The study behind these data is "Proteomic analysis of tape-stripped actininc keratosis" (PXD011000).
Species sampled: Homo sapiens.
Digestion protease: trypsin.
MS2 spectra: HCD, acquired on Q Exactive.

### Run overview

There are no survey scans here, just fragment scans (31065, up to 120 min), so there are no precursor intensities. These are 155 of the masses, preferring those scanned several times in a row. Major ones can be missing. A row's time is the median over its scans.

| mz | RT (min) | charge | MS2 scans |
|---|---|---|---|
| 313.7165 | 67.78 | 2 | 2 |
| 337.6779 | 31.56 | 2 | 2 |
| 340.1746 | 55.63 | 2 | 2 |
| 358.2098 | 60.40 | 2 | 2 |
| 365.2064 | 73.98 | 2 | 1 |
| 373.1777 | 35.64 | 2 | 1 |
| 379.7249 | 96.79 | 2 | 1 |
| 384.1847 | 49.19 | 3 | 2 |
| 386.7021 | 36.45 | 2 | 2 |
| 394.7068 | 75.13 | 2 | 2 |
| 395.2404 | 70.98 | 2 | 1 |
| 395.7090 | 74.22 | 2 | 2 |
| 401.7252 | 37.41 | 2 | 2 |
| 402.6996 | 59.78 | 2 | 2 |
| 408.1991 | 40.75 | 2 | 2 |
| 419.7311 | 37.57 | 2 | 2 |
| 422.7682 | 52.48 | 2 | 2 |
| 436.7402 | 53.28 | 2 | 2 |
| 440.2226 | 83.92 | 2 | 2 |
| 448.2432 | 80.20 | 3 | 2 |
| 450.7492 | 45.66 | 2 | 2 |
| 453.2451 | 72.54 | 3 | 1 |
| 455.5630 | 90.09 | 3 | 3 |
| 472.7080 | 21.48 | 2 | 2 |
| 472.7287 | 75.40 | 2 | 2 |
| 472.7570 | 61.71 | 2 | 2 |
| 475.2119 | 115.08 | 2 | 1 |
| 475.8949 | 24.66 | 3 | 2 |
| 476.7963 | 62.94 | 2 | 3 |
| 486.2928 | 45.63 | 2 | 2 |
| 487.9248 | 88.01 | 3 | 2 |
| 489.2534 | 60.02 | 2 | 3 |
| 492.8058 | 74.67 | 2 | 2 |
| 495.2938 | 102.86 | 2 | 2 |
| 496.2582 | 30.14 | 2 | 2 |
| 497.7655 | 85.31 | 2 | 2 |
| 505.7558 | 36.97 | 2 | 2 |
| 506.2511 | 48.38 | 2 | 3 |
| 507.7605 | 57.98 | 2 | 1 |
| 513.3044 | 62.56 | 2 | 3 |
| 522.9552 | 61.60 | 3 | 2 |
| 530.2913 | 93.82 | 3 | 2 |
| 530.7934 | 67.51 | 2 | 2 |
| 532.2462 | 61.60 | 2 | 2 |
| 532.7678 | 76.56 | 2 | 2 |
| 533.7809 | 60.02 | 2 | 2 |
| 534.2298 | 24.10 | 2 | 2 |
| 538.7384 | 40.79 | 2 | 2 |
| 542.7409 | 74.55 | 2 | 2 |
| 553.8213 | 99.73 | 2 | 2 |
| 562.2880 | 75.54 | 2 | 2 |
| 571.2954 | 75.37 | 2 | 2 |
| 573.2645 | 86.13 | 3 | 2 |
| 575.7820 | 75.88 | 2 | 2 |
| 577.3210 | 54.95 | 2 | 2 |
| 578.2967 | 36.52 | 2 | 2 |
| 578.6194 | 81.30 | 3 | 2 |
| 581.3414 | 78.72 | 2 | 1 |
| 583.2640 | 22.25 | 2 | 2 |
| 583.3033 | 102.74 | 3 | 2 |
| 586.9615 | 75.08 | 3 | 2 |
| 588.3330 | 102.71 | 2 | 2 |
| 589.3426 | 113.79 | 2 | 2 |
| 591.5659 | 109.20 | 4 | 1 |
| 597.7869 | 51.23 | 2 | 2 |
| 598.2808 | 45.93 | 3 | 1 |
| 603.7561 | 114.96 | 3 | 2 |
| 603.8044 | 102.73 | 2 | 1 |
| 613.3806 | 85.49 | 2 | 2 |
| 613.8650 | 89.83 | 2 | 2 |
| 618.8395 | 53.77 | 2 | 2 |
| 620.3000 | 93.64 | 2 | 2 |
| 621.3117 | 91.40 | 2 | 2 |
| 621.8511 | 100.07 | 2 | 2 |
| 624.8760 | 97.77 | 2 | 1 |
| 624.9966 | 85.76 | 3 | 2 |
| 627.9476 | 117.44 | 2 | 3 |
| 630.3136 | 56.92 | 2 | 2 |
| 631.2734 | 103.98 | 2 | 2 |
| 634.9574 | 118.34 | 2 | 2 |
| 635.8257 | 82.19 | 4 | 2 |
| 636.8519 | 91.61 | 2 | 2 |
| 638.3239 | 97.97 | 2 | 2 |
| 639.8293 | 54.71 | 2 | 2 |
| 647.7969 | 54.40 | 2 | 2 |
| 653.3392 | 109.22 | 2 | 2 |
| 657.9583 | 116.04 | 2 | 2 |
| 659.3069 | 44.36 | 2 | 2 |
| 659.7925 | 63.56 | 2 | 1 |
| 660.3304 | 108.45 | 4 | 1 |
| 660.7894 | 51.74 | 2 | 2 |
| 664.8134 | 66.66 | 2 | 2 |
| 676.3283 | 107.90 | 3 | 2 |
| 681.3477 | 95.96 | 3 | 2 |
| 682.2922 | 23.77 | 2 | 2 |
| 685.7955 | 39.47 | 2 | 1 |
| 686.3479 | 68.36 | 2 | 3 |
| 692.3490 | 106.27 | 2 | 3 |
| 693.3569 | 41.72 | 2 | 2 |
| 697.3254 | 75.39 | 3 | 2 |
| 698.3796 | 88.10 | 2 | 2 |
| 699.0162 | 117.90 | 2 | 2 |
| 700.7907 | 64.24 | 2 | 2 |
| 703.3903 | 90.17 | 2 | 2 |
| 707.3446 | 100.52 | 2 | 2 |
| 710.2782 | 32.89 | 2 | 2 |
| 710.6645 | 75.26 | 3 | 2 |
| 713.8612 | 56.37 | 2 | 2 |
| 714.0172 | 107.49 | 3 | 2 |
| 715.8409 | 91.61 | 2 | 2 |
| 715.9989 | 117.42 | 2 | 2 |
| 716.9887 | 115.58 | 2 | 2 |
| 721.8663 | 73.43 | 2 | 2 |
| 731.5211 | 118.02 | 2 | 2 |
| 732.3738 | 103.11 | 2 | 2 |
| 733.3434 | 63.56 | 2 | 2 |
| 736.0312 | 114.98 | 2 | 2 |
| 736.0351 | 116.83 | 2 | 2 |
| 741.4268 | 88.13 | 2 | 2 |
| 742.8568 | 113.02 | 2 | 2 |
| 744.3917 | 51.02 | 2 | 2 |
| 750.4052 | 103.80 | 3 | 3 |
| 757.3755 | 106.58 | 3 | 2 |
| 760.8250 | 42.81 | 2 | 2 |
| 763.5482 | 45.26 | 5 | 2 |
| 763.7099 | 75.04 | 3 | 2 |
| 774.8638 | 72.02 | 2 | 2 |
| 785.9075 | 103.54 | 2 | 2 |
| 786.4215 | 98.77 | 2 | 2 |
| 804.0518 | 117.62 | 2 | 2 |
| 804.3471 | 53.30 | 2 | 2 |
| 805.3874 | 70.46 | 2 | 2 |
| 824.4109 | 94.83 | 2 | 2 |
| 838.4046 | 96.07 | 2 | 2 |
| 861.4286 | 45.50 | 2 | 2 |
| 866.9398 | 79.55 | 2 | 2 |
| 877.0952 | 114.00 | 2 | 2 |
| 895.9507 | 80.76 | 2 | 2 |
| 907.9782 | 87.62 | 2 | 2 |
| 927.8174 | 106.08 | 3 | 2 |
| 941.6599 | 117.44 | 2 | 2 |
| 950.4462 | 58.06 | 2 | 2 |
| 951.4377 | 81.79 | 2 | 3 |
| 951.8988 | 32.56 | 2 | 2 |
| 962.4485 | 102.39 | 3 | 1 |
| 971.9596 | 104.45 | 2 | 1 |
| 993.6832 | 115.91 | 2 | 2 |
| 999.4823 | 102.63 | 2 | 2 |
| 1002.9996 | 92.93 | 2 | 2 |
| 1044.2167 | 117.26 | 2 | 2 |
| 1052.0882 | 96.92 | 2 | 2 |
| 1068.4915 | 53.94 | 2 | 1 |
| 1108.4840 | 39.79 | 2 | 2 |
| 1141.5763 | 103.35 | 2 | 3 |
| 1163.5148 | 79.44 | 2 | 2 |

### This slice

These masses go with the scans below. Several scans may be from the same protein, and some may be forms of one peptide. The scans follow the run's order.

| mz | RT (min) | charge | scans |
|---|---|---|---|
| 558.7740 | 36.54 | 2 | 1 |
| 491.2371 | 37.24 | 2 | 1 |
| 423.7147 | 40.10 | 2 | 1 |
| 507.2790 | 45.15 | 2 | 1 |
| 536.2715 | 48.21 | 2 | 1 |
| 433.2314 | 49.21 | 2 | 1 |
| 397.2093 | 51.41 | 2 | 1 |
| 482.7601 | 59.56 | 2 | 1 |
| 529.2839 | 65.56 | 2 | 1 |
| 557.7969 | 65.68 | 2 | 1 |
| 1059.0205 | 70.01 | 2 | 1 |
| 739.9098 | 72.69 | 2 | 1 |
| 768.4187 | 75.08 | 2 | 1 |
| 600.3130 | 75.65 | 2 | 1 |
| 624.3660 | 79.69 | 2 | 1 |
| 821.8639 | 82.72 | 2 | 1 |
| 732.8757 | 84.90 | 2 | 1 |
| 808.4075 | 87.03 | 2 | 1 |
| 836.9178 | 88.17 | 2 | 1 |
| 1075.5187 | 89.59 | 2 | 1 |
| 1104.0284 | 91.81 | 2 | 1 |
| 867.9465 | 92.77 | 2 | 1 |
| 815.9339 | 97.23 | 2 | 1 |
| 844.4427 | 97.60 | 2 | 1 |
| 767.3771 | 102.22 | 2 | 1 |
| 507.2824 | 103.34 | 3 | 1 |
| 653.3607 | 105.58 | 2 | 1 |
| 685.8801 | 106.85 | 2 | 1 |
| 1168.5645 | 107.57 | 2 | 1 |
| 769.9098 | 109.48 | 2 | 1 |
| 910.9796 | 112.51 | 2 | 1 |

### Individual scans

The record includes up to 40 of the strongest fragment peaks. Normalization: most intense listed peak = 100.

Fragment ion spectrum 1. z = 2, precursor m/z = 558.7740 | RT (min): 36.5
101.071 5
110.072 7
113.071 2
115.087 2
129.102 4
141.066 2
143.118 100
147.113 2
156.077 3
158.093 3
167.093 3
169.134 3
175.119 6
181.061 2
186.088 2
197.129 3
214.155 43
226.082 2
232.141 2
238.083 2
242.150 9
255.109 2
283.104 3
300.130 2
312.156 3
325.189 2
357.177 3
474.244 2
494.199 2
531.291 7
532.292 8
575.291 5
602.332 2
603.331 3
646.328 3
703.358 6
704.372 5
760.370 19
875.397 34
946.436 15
Peak labels: 175.119 (y1 +R), 232.141 (y2 +G), 474.244 (y4 +NQ), 575.291 (y5 +T), 646.328 (y6 +A), 760.370 (y8 +GG), 875.397 (y9 +D), 946.436 (y10 +A), 242.150 (b2 +(cam)-LA), 357.177 (b3 +D), 158.093 (y1-NH3), 143.118 (a1), 214.155 (a2), 186.088 (int QG), 300.130 (int NQG), 101.071 (imm. Q)
Candidates:
- (cam)-LADGGATNQGR (prob. 0.85)

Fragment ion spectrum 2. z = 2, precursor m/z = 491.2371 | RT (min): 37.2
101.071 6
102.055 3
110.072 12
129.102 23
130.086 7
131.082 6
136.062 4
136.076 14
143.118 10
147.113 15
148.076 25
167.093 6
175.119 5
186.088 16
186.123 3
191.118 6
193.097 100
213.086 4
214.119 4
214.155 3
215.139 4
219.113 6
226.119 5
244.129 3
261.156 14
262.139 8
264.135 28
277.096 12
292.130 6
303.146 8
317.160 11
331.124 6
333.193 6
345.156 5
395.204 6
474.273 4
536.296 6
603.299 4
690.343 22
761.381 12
Peak labels: 147.113 (y1 +K), 261.156 (y2 +N), 690.343 (y6), 761.381 (y7 +A), 292.130 (b2 +(cam)-YA), 129.102 (y1-H2O), 130.086 (y1-NH3), 244.129 (y2-NH3), 193.097 (a1), 264.135 (a2), 186.123 (int NV-CO), 214.119 (int NV), 331.124 (int SEN), 102.055 (imm. E), 136.076 (imm. Y)
Candidates:
- (cam)-YASENVNK (prob. 0.85)

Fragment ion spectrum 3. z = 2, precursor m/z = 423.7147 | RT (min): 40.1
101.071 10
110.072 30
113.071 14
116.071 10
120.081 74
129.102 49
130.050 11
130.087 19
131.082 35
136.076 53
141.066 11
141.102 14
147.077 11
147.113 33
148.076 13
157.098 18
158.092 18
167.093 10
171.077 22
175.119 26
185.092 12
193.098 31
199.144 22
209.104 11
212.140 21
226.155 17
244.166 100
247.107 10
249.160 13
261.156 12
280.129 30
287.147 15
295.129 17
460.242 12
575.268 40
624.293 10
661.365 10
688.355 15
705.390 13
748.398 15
Peak labels: 147.113 (y1 +K), 244.166 (y2 +P), 460.242 (y4 +SE), 575.268 (y5 +D), 688.355 (y6 +L), 129.102 (y1-H2O), 130.087 (y1-NH3), 226.155 (y2-H2O), 131.082 (a1)
Candidates:
- (cam)-TLDSEPK (prob. 0.90)

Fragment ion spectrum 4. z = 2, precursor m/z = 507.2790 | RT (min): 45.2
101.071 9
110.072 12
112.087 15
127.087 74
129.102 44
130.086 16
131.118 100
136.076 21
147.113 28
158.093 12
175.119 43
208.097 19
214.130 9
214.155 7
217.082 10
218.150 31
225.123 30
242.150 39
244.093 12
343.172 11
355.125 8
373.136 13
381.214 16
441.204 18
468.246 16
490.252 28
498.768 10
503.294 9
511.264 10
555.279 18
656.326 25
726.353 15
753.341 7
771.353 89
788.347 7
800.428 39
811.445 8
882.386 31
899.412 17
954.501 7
Peak labels: 175.119 (y1 +R), 503.294 (y4 +TNL), 800.428 (y7 +PAE), 214.130 (b1 +(cam)-R), 511.264 (b4 +PAE), 726.353 (b6 +TN), 158.093 (y1-NH3), 498.768 (precursor-NH3^2+), 112.087 (imm. R-NH3)
Candidates:
- (cam)-RPAETNLR (prob. 0.80)

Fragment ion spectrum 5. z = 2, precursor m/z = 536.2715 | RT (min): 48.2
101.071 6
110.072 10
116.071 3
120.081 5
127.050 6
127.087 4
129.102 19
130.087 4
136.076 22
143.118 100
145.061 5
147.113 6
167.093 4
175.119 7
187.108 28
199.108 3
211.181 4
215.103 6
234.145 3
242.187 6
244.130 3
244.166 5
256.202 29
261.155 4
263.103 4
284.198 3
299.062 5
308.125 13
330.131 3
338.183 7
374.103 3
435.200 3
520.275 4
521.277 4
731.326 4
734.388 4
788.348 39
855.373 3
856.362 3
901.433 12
Peak labels: 175.119 (y1 +R), 731.326 (y6), 788.348 (y7 +G), 901.433 (y8 +I), 284.198 (b2 +(cam)-II), 143.118 (a1), 256.202 (a2), 110.072 (imm. H)
Candidates:
- (cam)-IIGGHTC(cam)TR (prob. 0.90)

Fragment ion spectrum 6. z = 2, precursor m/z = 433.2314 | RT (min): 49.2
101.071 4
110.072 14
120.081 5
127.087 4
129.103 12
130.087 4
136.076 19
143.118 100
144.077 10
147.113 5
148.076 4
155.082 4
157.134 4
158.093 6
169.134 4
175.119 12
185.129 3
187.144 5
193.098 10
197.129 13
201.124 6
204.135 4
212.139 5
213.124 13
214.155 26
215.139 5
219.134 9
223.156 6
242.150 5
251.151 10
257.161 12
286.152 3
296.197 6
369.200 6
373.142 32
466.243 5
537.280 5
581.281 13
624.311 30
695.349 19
Peak labels: 175.119 (y1 +R), 466.243 (y4 +YGA), 537.280 (y5 +A), 624.311 (y6 +S), 695.349 (y7 +A), 242.150 (b2 +(cam)-LA), 158.093 (y1-NH3), 286.152 (y3-NH3), 143.118 (a1), 214.155 (a2), 136.076 (imm. Y)
Candidates:
- (cam)-LASAYGAR (prob. 0.85)

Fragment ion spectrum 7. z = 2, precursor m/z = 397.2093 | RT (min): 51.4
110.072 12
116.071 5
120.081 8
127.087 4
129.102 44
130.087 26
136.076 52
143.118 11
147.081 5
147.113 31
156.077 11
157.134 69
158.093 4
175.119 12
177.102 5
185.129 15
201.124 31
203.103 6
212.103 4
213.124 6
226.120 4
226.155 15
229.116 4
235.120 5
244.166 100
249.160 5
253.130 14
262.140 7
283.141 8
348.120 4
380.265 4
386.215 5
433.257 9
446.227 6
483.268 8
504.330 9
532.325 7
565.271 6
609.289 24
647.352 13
Peak labels: 147.113 (y1 +K), 244.166 (y2 +P), 446.227 (y4 +SD), 609.289 (y5 +Y), 185.129 (b2 +AL), 129.102 (y1-H2O), 130.087 (y1-NH3), 226.155 (y2-H2O), 157.134 (a2), 136.076 (imm. Y)
Candidates:
- ALYSDPK (prob. 0.95)

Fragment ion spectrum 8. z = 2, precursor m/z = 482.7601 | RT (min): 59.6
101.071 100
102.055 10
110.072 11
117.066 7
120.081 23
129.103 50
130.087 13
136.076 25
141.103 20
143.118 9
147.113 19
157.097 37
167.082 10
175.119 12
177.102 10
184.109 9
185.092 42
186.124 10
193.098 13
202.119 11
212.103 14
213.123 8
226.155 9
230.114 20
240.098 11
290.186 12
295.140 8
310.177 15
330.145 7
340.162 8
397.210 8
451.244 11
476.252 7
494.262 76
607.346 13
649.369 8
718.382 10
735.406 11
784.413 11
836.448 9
Peak labels: 147.113 (y1 +K), 310.177 (y2 +Y), 397.210 (y3 +S), 494.262 (y4 +P), 607.346 (y5 +I), 735.406 (y6 +Q), 836.448 (y7 +T), 230.114 (b2 +(cam)-AT), 129.103 (y1-H2O), 130.087 (y1-NH3), 476.252 (y4-H2O), 718.382 (y6-NH3), 212.103 (b2-H2O), 340.162 (b3-H2O), 101.071 (a1), 202.119 (a2), 157.097 (int PS-CO), 167.082 (int PS-H2O), 185.092 (int PS), 136.076 (imm. Y)
Candidates:
- (cam)-ATQIPSYK (prob. 0.85)

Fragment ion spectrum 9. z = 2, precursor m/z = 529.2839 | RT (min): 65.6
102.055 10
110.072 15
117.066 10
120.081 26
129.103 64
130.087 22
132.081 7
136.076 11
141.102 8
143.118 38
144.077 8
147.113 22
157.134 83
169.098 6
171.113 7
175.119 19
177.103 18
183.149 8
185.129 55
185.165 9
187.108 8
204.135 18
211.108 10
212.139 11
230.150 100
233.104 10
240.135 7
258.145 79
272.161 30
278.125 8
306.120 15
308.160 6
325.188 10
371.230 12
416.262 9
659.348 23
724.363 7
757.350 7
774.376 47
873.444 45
Peak labels: 175.119 (y1 +R), 416.262 (y3 +QL), 659.348 (y5 +NE), 774.376 (y6 +D), 873.444 (y7 +V), 185.129 (b2 +AL), 757.350 (y6-NH3), 157.134 (a2), 102.055 (imm. E)
Candidates:
- ALVDNEQLR (prob. 0.90)

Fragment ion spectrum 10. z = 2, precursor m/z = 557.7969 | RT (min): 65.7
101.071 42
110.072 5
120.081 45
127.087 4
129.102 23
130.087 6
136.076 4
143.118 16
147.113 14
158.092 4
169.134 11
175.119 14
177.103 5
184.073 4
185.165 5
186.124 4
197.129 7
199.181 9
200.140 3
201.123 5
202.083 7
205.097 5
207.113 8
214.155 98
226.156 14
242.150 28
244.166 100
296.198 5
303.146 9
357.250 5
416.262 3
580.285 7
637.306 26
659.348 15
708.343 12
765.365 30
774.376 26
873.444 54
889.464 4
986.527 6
Against scan 9, this peptide measures about 57.03 Da heavier. The peaks in common include scan 9's y1, y3, y5, y6 and y7. Moved by the same mass: that scan's b2 to 242.150.
Peak labels: 175.119 (y1 +R), 416.262 (y3 +QL), 659.348 (y5 +NE), 774.376 (y6 +D), 873.444 (y7 +V), 986.527 (y8 +L), 242.150 (b2 +(cam)-AL), 158.092 (y1-NH3), 101.071 (a1), 214.155 (a2)
Candidates:
- (cam)-ALVDNEQLR (prob. 0.85)

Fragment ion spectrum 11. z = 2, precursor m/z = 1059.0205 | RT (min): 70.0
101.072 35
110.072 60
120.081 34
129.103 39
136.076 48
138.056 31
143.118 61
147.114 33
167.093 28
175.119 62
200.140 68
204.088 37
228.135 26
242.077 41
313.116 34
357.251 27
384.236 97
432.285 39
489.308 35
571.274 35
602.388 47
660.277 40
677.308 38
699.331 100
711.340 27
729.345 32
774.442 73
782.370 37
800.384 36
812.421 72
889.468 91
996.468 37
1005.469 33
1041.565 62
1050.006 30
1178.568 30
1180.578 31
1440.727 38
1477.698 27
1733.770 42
Peak labels: 175.119 (y1 +R), 677.308 (y6), 1733.770 (y16), 228.135 (b2 +(cam)-AV), 384.236 (b3 +R), 1440.727 (b13), 660.277 (y6-NH3), 101.072 (a1), 200.140 (a2), 1050.006 (precursor-H2O^2+)
Candidates:
- (cam)-AVRPIEVTQAC(cam)ASPGTSC(cam)R (prob. 0.40)

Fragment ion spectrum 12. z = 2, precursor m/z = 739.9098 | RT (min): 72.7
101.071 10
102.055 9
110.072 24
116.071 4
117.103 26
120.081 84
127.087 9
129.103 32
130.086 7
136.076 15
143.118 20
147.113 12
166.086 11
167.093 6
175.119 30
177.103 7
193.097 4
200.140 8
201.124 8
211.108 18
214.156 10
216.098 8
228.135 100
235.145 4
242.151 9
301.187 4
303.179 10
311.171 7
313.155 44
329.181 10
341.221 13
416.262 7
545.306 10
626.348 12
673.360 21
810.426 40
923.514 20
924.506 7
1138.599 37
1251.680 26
Peak labels: 175.119 (y1 +R), 303.179 (y2 +Q), 416.262 (y3 +I), 545.306 (y4 +E), 673.360 (y5 +Q), 810.426 (y6 +H), 923.514 (y7 +L), 1138.599 (y9 +SQ), 1251.680 (y10 +I), 626.348 (y10^2+), 228.135 (b2 +VQ), 341.221 (b3 +I), 211.108 (b2-NH3), 200.140 (a2), 201.124 (int IS), 214.156 (int QI-CO), 216.098 (int SQ), 242.151 (int QI), 311.171 (int QIS-H2O), 329.181 (int QIS), 101.071 (imm. Q), 102.055 (imm. E), 110.072 (imm. H)
Candidates:
- VQISQLHQEIQR (prob. 0.99)

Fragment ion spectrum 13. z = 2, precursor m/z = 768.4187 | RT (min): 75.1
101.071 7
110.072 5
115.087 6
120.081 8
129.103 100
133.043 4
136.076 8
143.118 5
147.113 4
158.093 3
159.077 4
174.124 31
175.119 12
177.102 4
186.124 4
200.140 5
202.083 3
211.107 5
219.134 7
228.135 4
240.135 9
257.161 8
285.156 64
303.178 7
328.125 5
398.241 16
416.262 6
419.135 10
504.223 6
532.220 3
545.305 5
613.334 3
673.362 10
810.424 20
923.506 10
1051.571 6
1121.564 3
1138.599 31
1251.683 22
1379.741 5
Compared with scan 12, this peptide measures about 57.02 Da heavier. Recurring here: scan 12's y2, y3, y4, y5, y6, y7, y9 and y10. Moved by the same mass: that scan's b2 to 285.156, b3 to 398.241.
Peak labels: 175.119 (y1 +R), 303.178 (y2 +Q), 416.262 (y3 +I), 545.305 (y4 +E), 673.362 (y5 +Q), 810.424 (y6 +H), 923.506 (y7 +L), 1051.571 (y8 +Q), 1138.599 (y9 +S), 1251.683 (y10 +I), 1379.741 (y11 +Q), 285.156 (b2 +(cam)-VQ), 398.241 (b3 +I), 613.334 (b5 +SQ), 158.093 (y1-NH3), 1121.564 (y9-NH3), 129.103 (a1), 257.161 (a2), 101.071 (imm. Q), 110.072 (imm. H)
Candidates:
- (cam)-VQISQLHQEIQR (prob. 0.90)

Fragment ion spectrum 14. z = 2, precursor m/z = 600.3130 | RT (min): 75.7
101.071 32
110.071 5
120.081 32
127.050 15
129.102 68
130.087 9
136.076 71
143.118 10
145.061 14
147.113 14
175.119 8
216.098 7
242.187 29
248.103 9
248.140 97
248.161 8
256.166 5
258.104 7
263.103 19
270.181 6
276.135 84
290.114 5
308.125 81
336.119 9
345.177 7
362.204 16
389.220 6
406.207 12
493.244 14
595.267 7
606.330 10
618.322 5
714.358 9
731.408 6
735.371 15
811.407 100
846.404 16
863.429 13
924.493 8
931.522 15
Peak labels: 175.119 (y1 +R), 714.358 (y8), 811.407 (y9 +P), 406.207 (y9^2+), 924.493 (y10 +I), 276.135 (b2 +(cam)-AF), 389.220 (b3 +I), 101.071 (a1), 248.140 (a2), 127.050 (int GS-H2O), 145.061 (int GS), 493.244 (int PGGPSP), 120.081 (imm. F)
Candidates:
- (cam)-AFIPGGPSPGSR (prob. 0.35)

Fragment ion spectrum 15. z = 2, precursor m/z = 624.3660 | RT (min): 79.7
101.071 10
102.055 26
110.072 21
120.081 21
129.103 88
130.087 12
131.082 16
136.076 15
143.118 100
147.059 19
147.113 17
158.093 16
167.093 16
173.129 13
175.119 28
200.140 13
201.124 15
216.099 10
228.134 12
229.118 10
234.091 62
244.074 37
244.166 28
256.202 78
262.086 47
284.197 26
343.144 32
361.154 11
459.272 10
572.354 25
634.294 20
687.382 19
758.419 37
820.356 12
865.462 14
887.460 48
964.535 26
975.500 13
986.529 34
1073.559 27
Peak labels: 147.113 (y1 +K), 865.462 (y8), 964.535 (y9 +V), 284.197 (b2 +(cam)-LL), 129.103 (y1-H2O), 130.087 (y1-NH3), 143.118 (a1), 256.202 (a2), 101.071 (imm. Q)
Candidates:
- (cam)-LLVTTSTSLQK (prob. 0.35)

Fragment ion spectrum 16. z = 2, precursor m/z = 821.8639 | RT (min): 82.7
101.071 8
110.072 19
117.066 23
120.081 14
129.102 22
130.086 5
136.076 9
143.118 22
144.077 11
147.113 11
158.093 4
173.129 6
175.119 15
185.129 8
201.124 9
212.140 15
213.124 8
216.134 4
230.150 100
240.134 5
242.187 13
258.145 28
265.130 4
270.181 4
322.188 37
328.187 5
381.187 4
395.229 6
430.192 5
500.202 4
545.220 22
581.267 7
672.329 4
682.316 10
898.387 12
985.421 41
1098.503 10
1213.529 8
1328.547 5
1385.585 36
Peak labels: 175.119 (y1 +R), 322.188 (y2 +F), 581.267 (y5 +SGD), 682.316 (y6 +T), 898.387 (y8 +SE), 985.421 (y9 +S), 1098.503 (y10 +I), 1213.529 (y11 +D), 1328.547 (y12 +D), 1385.585 (y13 +G), 258.145 (b2 +(cam)-SL), 430.192 (b4 +GD), 545.220 (b5 +D), 158.093 (y1-NH3), 240.134 (b2-H2O), 117.066 (a1), 230.150 (a2), 173.129 (int IS-CO), 201.124 (int IS), 120.081 (imm. F)
Candidates:
- (cam)-SLGDDISSETSGDFR (prob. 0.60)

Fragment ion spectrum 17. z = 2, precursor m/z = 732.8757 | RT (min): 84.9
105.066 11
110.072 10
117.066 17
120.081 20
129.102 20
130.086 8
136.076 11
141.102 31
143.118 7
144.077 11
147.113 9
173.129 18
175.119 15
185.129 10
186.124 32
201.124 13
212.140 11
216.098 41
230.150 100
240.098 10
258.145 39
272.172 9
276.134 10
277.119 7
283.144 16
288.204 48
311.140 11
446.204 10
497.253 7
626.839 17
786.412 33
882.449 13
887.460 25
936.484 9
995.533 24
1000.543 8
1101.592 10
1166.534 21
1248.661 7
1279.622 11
Peak labels: 175.119 (y1 +R), 288.204 (y2 +I), 786.412 (y7), 887.460 (y8 +T), 1000.543 (y9 +I), 1101.592 (y10 +T), 1248.661 (y11 +F), 216.098 (b2 +SQ), 446.204 (b4-H2O), 120.081 (imm. F)
Candidates:
- SQFTITPGSEQIR as its M+1 isotope (prob. 0.90)

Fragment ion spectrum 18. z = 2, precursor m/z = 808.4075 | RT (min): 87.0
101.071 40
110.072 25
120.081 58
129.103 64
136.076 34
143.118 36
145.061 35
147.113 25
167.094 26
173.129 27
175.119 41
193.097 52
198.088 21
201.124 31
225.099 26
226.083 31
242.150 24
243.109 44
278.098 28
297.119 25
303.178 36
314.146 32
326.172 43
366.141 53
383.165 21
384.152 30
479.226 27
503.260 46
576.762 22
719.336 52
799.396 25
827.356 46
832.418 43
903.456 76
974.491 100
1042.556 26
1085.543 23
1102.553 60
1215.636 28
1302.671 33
Peak labels: 175.119 (y1 +R), 303.178 (y2 +Q), 503.260 (y4 +AE), 719.336 (y6 +TD), 832.418 (y7 +I), 903.456 (y8 +A), 974.491 (y9 +A), 1102.553 (y10 +Q), 1215.636 (y11 +L), 1302.671 (y12 +S), 243.109 (b2 +QN), 314.146 (b3 +A), 225.099 (b2-H2O), 226.083 (b2-NH3), 297.119 (b3-NH3), 383.165 (b4-H2O), 384.152 (b4-NH3), 101.071 (a1), 799.396 (precursor-H2O^2+), 173.129 (int SL-CO), 201.124 (int SL), 242.150 (int LQ)
Candidates:
- QNASLQAAITDAEQR (prob. 0.99)

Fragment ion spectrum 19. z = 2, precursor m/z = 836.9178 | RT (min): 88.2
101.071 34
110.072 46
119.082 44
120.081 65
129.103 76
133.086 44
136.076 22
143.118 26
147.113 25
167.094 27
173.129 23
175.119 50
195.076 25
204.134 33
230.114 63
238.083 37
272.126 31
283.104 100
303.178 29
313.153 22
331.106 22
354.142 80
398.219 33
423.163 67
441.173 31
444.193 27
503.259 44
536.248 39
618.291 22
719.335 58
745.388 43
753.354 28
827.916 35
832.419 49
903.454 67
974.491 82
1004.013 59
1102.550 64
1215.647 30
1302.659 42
Peak labels: none
Candidates: not identified

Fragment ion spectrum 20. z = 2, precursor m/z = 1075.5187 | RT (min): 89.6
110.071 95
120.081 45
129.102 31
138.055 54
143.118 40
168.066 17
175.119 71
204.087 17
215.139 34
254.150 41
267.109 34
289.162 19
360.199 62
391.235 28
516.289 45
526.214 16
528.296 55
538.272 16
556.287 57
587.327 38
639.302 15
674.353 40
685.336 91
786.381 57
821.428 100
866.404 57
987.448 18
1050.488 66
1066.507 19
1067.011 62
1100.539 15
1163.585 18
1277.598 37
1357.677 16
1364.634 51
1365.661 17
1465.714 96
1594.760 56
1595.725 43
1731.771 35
Peak labels: 175.119 (y1 +R), 289.162 (y2 +N), 360.199 (y3 +A), 516.289 (y5 +GV), 587.327 (y6 +A), 674.353 (y7 +S), 821.428 (y8 +F), 1050.488 (y10 +ND), 1163.585 (y11 +I), 1277.598 (y12 +N), 1364.634 (y13 +S), 1465.714 (y14 +T), 1594.760 (y15 +E), 1731.771 (y16 +H), 866.404 (y16^2+), 215.139 (b2 +LT), 556.287 (b5 +GFH), 685.336 (b6 +E), 786.381 (b7 +T), 987.448 (b9 +SN), 1100.539 (b10 +I), 254.150 (b3-H2O), 538.272 (b5-H2O), 528.296 (a5), 1066.507 (precursor-H2O^2+), 1067.011 (precursor-NH3^2+), 267.109 (int HE), 110.071 (imm. H), 120.081 (imm. F)
Candidates:
- LTGFHETSNINDFSAGVANR (prob. 0.99)

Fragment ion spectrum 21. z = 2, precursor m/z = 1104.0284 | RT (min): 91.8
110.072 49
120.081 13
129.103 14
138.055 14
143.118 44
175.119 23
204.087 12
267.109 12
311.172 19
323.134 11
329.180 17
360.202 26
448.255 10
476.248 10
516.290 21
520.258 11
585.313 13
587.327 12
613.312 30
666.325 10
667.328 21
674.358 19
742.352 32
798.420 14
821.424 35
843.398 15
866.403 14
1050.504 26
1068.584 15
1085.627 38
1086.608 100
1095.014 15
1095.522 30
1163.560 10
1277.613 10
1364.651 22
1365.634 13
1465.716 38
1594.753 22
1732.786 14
Compared with scan 20, this peptide measures about 57.02 Da heavier. The peaks in common include scan 20's y8, y10, y11, y12, y13, y14, y15 and y16^2+. Shifted by that mass: scan 20's b5 to 613.312, b6 to 742.352, b7 to 843.398.
Peak labels: 175.119 (y1 +R), 360.202 (y3 +AN), 516.290 (y5 +GV), 587.327 (y6 +A), 674.358 (y7 +S), 821.424 (y8 +F), 1050.504 (y10 +ND), 1163.560 (y11 +I), 1277.613 (y12 +N), 1364.651 (y13 +S), 1465.716 (y14 +T), 1594.753 (y15 +E), 866.403 (y16^2+ +H), 329.180 (b3 +(cam)-LTG), 476.248 (b4 +F), 613.312 (b5 +H), 742.352 (b6 +E), 843.398 (b7 +T), 311.172 (b3-H2O), 143.118 (a1), 448.255 (a4), 585.313 (a5), 1095.014 (precursor-H2O^2+), 1095.522 (precursor-NH3^2+), 267.109 (int HE), 110.072 (imm. H), 120.081 (imm. F)
Candidates:
- (cam)-LTGFHETSNINDFSAGVANR (prob. 0.70)

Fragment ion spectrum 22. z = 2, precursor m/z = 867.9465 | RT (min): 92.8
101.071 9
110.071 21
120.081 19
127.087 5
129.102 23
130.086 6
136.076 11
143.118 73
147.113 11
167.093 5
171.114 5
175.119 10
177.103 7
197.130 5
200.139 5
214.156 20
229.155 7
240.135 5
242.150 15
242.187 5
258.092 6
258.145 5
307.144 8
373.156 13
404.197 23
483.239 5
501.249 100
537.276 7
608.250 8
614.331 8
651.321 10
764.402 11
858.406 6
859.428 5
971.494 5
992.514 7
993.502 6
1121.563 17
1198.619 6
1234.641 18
Peak labels: 147.113 (y1 +K), 307.144 (y2 +C(cam)), 404.197 (y3 +P), 501.249 (y4 +P), 614.331 (y5 +L), 858.406 (y7 +DE), 971.494 (y8 +I), 1198.619 (y10 +NI), 171.114 (b1 +(cam)-I), 242.150 (b2 +A), 537.276 (b5 +TGH), 651.321 (b6 +N), 764.402 (b7 +I), 992.514 (b9 +ID), 1121.563 (b10 +E), 1234.641 (b11 +L), 129.102 (y1-H2O), 130.086 (y1-NH3), 483.239 (y4-H2O), 143.118 (a1), 214.156 (a2), 859.428 (precursor-NH3^2+), 258.092 (int PC(cam)), 110.071 (imm. H)
Candidates:
- (cam)-IATGHNIIDELPPC(cam)K (prob. 0.85)

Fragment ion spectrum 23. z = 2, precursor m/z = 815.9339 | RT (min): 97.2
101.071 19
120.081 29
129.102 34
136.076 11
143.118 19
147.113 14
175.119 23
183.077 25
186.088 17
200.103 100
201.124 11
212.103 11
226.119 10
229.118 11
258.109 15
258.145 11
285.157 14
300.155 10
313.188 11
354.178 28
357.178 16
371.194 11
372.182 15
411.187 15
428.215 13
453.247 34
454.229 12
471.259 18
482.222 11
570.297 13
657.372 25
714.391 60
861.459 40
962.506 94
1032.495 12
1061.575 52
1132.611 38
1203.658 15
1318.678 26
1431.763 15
Peak labels: 175.119 (y1 +R), 657.372 (y6), 714.391 (y7 +G), 861.459 (y8 +F), 962.506 (y9 +T), 1061.575 (y10 +V), 1132.611 (y11 +A), 1203.658 (y12 +A), 1318.678 (y13 +D), 1431.763 (y14 +L), 200.103 (b2 +AQ), 313.188 (b3 +L), 428.215 (b4 +D), 183.077 (b2-NH3), 411.187 (b4-NH3), 482.222 (b5-NH3), 201.124 (int VT), 229.118 (int LD), 258.109 (int DAA), 300.155 (int LDA), 357.178 (int QLD), 371.194 (int LDAA), 101.071 (imm. Q), 120.081 (imm. F)
Candidates:
- AQLDAAVTFGPSQVAR (prob. 0.99)

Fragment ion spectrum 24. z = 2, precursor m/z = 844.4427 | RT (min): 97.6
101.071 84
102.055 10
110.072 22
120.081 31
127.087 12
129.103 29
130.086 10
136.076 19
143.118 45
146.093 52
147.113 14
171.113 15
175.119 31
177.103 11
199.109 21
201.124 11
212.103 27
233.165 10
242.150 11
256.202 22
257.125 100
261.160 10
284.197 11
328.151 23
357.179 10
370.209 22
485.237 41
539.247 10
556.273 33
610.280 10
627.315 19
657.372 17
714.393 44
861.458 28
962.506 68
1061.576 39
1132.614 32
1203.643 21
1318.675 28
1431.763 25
Relative to scan 23, this peptide measures about 57.02 Da heavier. Shared peaks include scan 23's y7, y8, y9, y10, y11, y12, y13 and y14. Shifted by that mass: scan 23's b2 to 257.125, b3 to 370.209, b4 to 485.237.
Peak labels: 175.119 (y1 +R), 657.372 (y6), 714.393 (y7 +G), 861.458 (y8 +F), 962.506 (y9 +T), 1061.576 (y10 +V), 1132.614 (y11 +A), 1203.643 (y12 +A), 1318.675 (y13 +D), 1431.763 (y14 +L), 257.125 (b2 +(cam)-AQ), 370.209 (b3 +L), 485.237 (b4 +D), 556.273 (b5 +A), 627.315 (b6 +A), 539.247 (b5-NH3), 610.280 (b6-NH3), 101.071 (a1), 143.118 (int AV-CO), 171.113 (int AV), 201.124 (int VT), 242.150 (int QL), 357.179 (int QLD), 120.081 (imm. F)
Candidates:
- (cam)-AQLDAAVTFGPSQVAR (prob. 0.65)

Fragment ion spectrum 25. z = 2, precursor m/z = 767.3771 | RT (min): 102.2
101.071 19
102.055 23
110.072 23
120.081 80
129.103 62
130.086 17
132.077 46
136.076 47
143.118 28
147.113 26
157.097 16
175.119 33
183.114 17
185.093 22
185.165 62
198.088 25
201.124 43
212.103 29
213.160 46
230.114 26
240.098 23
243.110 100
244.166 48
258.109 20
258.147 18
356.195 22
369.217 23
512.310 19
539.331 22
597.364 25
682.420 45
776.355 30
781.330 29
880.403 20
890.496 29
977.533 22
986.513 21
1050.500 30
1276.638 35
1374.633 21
Peak labels: 175.119 (y1 +R), 781.330 (y6), 880.403 (y7 +V), 1050.500 (y9 +GL), 243.110 (b2 +(cam)-GQ), 356.195 (b3 +L), 986.513 (y9-CH4SO), 101.071 (imm. Q), 102.055 (imm. E)
Candidates:
- (cam)-GQLQGLVSWGM(ox)ER (prob. 0.60)
- (cam)-GQLQGLVSW(ox)GMER (prob. 0.10)
Positional isomers that this scan does not fully resolve.

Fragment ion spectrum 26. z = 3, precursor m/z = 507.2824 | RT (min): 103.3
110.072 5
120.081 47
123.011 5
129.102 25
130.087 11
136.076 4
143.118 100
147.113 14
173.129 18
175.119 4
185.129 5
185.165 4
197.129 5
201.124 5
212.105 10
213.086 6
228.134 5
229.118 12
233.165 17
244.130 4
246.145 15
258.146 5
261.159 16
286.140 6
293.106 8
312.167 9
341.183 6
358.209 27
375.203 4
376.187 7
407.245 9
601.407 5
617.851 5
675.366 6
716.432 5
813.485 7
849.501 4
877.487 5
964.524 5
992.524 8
Peak labels: 147.113 (y1 +K), 261.159 (y2 +N), 358.209 (y3 +P), 617.851 (y10^2+), 675.366 (y11^2+ +D), 286.140 (b2 +(cam)-LD), 129.102 (y1-H2O), 130.087 (y1-NH3), 244.130 (y2-NH3), 341.183 (y3-NH3), 143.118 (a1), 258.146 (a2), 173.129 (int TV-CO), 197.129 (int VP), 201.124 (int TV), 212.105 (int PN), 376.187 (int DFL), 120.081 (imm. F), 136.076 (imm. Y)
Candidates:
- (cam)-LDFLRPYTVPNK (prob. 0.40)

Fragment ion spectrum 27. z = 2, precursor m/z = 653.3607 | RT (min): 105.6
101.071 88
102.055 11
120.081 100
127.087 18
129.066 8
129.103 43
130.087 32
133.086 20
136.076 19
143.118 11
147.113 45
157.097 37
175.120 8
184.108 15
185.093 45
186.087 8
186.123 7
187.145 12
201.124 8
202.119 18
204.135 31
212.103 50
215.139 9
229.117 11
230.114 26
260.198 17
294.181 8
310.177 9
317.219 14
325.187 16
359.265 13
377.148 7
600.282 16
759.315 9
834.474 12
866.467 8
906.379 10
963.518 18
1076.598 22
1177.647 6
Peak labels: 147.113 (y1 +K), 260.198 (y2 +L), 359.265 (y3 +V), 834.474 (y7), 963.518 (y8 +E), 1076.598 (y9 +L), 1177.647 (y10 +T), 129.066 (b1 +(cam)-A), 230.114 (b2 +T), 129.103 (y1-H2O), 130.087 (y1-NH3), 212.103 (b2-H2O), 325.187 (b3-H2O), 101.071 (a1), 202.119 (a2), 187.145 (int TL-CO), 215.139 (int TL), 377.148 (int NDF), 102.055 (imm. E), 120.081 (imm. F)
Candidates:
- (cam)-ATLENDFVVLK (prob. 0.85)

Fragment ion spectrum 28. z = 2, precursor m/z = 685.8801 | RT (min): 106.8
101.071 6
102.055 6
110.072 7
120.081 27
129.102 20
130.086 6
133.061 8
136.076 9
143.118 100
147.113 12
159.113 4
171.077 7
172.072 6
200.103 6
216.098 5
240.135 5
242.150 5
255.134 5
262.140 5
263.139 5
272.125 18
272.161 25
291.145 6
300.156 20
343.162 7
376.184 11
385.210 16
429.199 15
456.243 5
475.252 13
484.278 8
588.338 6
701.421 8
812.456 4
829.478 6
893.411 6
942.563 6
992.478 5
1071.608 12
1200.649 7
Peak labels: 147.113 (y1 +K), 262.140 (y2 +D), 376.184 (y3 +N), 475.252 (y4 +V), 588.338 (y5 +I), 701.421 (y6 +L), 829.478 (y7 +Q), 942.563 (y8 +L), 1071.608 (y9 +E), 1200.649 (y10 +E), 300.156 (b2 +(cam)-IE), 429.199 (b3 +E), 129.102 (y1-H2O), 130.086 (y1-NH3), 812.456 (y7-NH3), 143.118 (a1), 272.161 (a2), 242.150 (int LQ), 484.278 (int ELQL), 101.071 (imm. Q), 102.055 (imm. E)
Candidates:
- (cam)-IEELQLIVNDK (prob. 0.85)

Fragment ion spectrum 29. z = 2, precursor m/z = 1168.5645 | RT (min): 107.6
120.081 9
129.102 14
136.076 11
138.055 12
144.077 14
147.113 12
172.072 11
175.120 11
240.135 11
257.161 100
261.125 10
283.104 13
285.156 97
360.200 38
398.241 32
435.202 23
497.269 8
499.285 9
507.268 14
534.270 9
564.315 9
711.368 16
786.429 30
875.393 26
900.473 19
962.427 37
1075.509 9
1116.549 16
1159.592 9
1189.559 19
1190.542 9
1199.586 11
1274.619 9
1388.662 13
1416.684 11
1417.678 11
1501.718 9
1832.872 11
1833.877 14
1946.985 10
Peak labels: 147.113 (y1 +K), 435.202 (y3 +C(cam)Q), 534.270 (y4 +V), 875.393 (y7 +PDE), 962.427 (y8 +S), 1075.509 (y9 +I), 1189.559 (y10 +N), 1416.684 (y12 +NI), 261.125 (b2 +YP), 129.102 (y1-H2O), 257.161 (y2-H2O), 497.269 (int PASLQ), 136.076 (imm. Y), 1417.678 (y12 isotope)
Candidates:
- YPASLQC(cam)VNINISPDEVC(cam)QK as its M+1 isotope (prob. 0.90)

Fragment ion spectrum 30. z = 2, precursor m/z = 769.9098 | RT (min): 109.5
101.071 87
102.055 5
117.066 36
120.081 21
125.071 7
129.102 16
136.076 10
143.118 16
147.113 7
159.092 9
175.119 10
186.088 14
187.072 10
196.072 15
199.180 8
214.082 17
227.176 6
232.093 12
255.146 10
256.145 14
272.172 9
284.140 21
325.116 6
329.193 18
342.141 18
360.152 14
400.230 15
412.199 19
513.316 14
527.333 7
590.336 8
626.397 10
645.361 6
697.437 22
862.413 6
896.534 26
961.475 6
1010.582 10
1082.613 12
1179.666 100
Peak labels: 175.119 (y1 +R), 272.172 (y2 +P), 329.193 (y3 +G), 400.230 (y4 +A), 513.316 (y5 +L), 626.397 (y6 +L), 697.437 (y7 +A), 896.534 (y9 +QA), 1082.613 (y10 +W), 1179.666 (y11 +P), 590.336 (y11^2+), 232.093 (b2 +(cam)-SS), 360.152 (b3 +Q), 255.146 (y2-NH3), 214.082 (b2-H2O), 342.141 (b3-H2O), 117.066 (a1), 199.180 (int LL-CO), 227.176 (int LL), 256.145 (int PW-CO), 284.140 (int PW), 412.199 (int QPW), 101.071 (imm. Q), 159.092 (imm. W)
Candidates:
- (cam)-SSQPWQAALLAGPR (prob. 0.70)

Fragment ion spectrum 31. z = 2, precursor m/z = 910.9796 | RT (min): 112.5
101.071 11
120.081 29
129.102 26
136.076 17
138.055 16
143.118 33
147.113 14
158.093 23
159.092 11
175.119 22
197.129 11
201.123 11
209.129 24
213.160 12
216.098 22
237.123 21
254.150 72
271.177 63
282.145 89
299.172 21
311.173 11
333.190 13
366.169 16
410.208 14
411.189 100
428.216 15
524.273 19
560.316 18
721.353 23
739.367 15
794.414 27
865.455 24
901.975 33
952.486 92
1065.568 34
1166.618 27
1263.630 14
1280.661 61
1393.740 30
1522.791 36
Peak labels: none
Candidates: none found

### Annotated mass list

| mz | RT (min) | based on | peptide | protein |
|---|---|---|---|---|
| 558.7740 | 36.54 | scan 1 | (cam)-LADGGATNQGR | LGALS3BP |
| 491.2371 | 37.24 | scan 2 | (cam)-YASENVNK | RAB1A (or a close relative) |
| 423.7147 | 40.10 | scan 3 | (cam)-TLDSEPK | GLUL |
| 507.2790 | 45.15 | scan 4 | (cam)-RPAETNLR (uncertain) | GLUL, if the peptide is right |
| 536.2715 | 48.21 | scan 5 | (cam)-IIGGHTC(cam)TR | KLK14 |
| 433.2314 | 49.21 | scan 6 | (cam)-LASAYGAR | LGALS3BP |
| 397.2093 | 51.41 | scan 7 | ALYSDPK | SCPEP1 |
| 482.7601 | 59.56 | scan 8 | (cam)-ATQIPSYK | ACP3 |
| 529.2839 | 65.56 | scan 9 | ALVDNEQLR | HIP1R |
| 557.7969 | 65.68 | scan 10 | (cam)-ALVDNEQLR | HIP1R |
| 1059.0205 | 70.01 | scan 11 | (cam)-AVRPIEVTQAC(cam)ASPGTSC(cam)R (only a guess) | KLK14, if the peptide is right |
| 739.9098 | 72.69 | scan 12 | VQISQLHQEIQR | KRT78 (or a close relative) |
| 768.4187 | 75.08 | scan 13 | (cam)-VQISQLHQEIQR | KRT78 (or a close relative) |
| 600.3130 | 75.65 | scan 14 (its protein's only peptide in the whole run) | (cam)-AFIPGGPSPGSR (only a guess) | PLBD2, if the peptide is right (rests on one peptide) |
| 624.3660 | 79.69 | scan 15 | (cam)-LLVTTSTSLQK (only a guess) | HIP1R, if the peptide is right |
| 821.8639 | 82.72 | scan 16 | (cam)-SLGDDISSETSGDFR (uncertain) | ANXA3, if the peptide is right |
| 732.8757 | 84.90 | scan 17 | SQFTITPGSEQIR as its M+1 isotope | - |
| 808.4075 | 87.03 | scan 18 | QNASLQAAITDAEQR | KRT78 (or a close relative) |
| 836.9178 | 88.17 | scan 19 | no label | - |
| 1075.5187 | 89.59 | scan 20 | LTGFHETSNINDFSAGVANR | GLUL |
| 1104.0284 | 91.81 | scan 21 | (cam)-LTGFHETSNINDFSAGVANR (uncertain) | GLUL, if the peptide is right |
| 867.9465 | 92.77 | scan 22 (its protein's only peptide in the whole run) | (cam)-IATGHNIIDELPPC(cam)K | SYPL1 (rests on one peptide) |
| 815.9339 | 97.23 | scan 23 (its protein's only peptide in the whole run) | AQLDAAVTFGPSQVAR | ARSA (rests on one peptide) |
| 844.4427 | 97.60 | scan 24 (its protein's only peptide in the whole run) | (cam)-AQLDAAVTFGPSQVAR (uncertain) | ARSA, if the peptide is right (rests on one peptide) |
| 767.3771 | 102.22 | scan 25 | (cam)-GQLQGLVSWGM(ox)ER (uncertain) | KLK14, if the peptide is right |
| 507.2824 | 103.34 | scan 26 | (cam)-LDFLRPYTVPNK (only a guess) | PSMB7, if the peptide is right |
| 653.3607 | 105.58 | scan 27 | (cam)-ATLENDFVVLK | KRT78 (or a close relative) |
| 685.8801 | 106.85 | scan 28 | (cam)-IEELQLIVNDK | PSMC5 |
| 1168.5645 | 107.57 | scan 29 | YPASLQC(cam)VNINISPDEVC(cam)QK as its M+1 isotope | KLK14 |
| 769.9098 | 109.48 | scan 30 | (cam)-SSQPWQAALLAGPR (uncertain) | KLK14, if the peptide is right |
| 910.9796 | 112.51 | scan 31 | no label | - |

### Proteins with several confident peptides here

- Scans 1 and 6: 2 peptides of Galectin-3-binding protein (LGALS3BP, Q08380). These scans cover residues 26-36 and 230-237 of its 585 residues.
- Scans 3 and 20: 2 peptides of Glutamine synthetase (GLUL, P15104). These scans cover residues 46-52 and 300-319 of its 373 residues. Scans 4 and 21 may belong here too.
- Scans 5 and 29: 2 peptides of Kallikrein-14 (KLK14, Q9P0G3). These scans cover residues 41-49 and 174-193 of its 267 residues. Scans 11, 25 and 30 may belong here too.
- Scans 12, 13, 18 and 27: 3 peptides of Keratin, type II cytoskeletal 78 (KRT78, Q8N1N4). These scans cover residues 209-219, 327-338 and 349-363 of its 520 residues.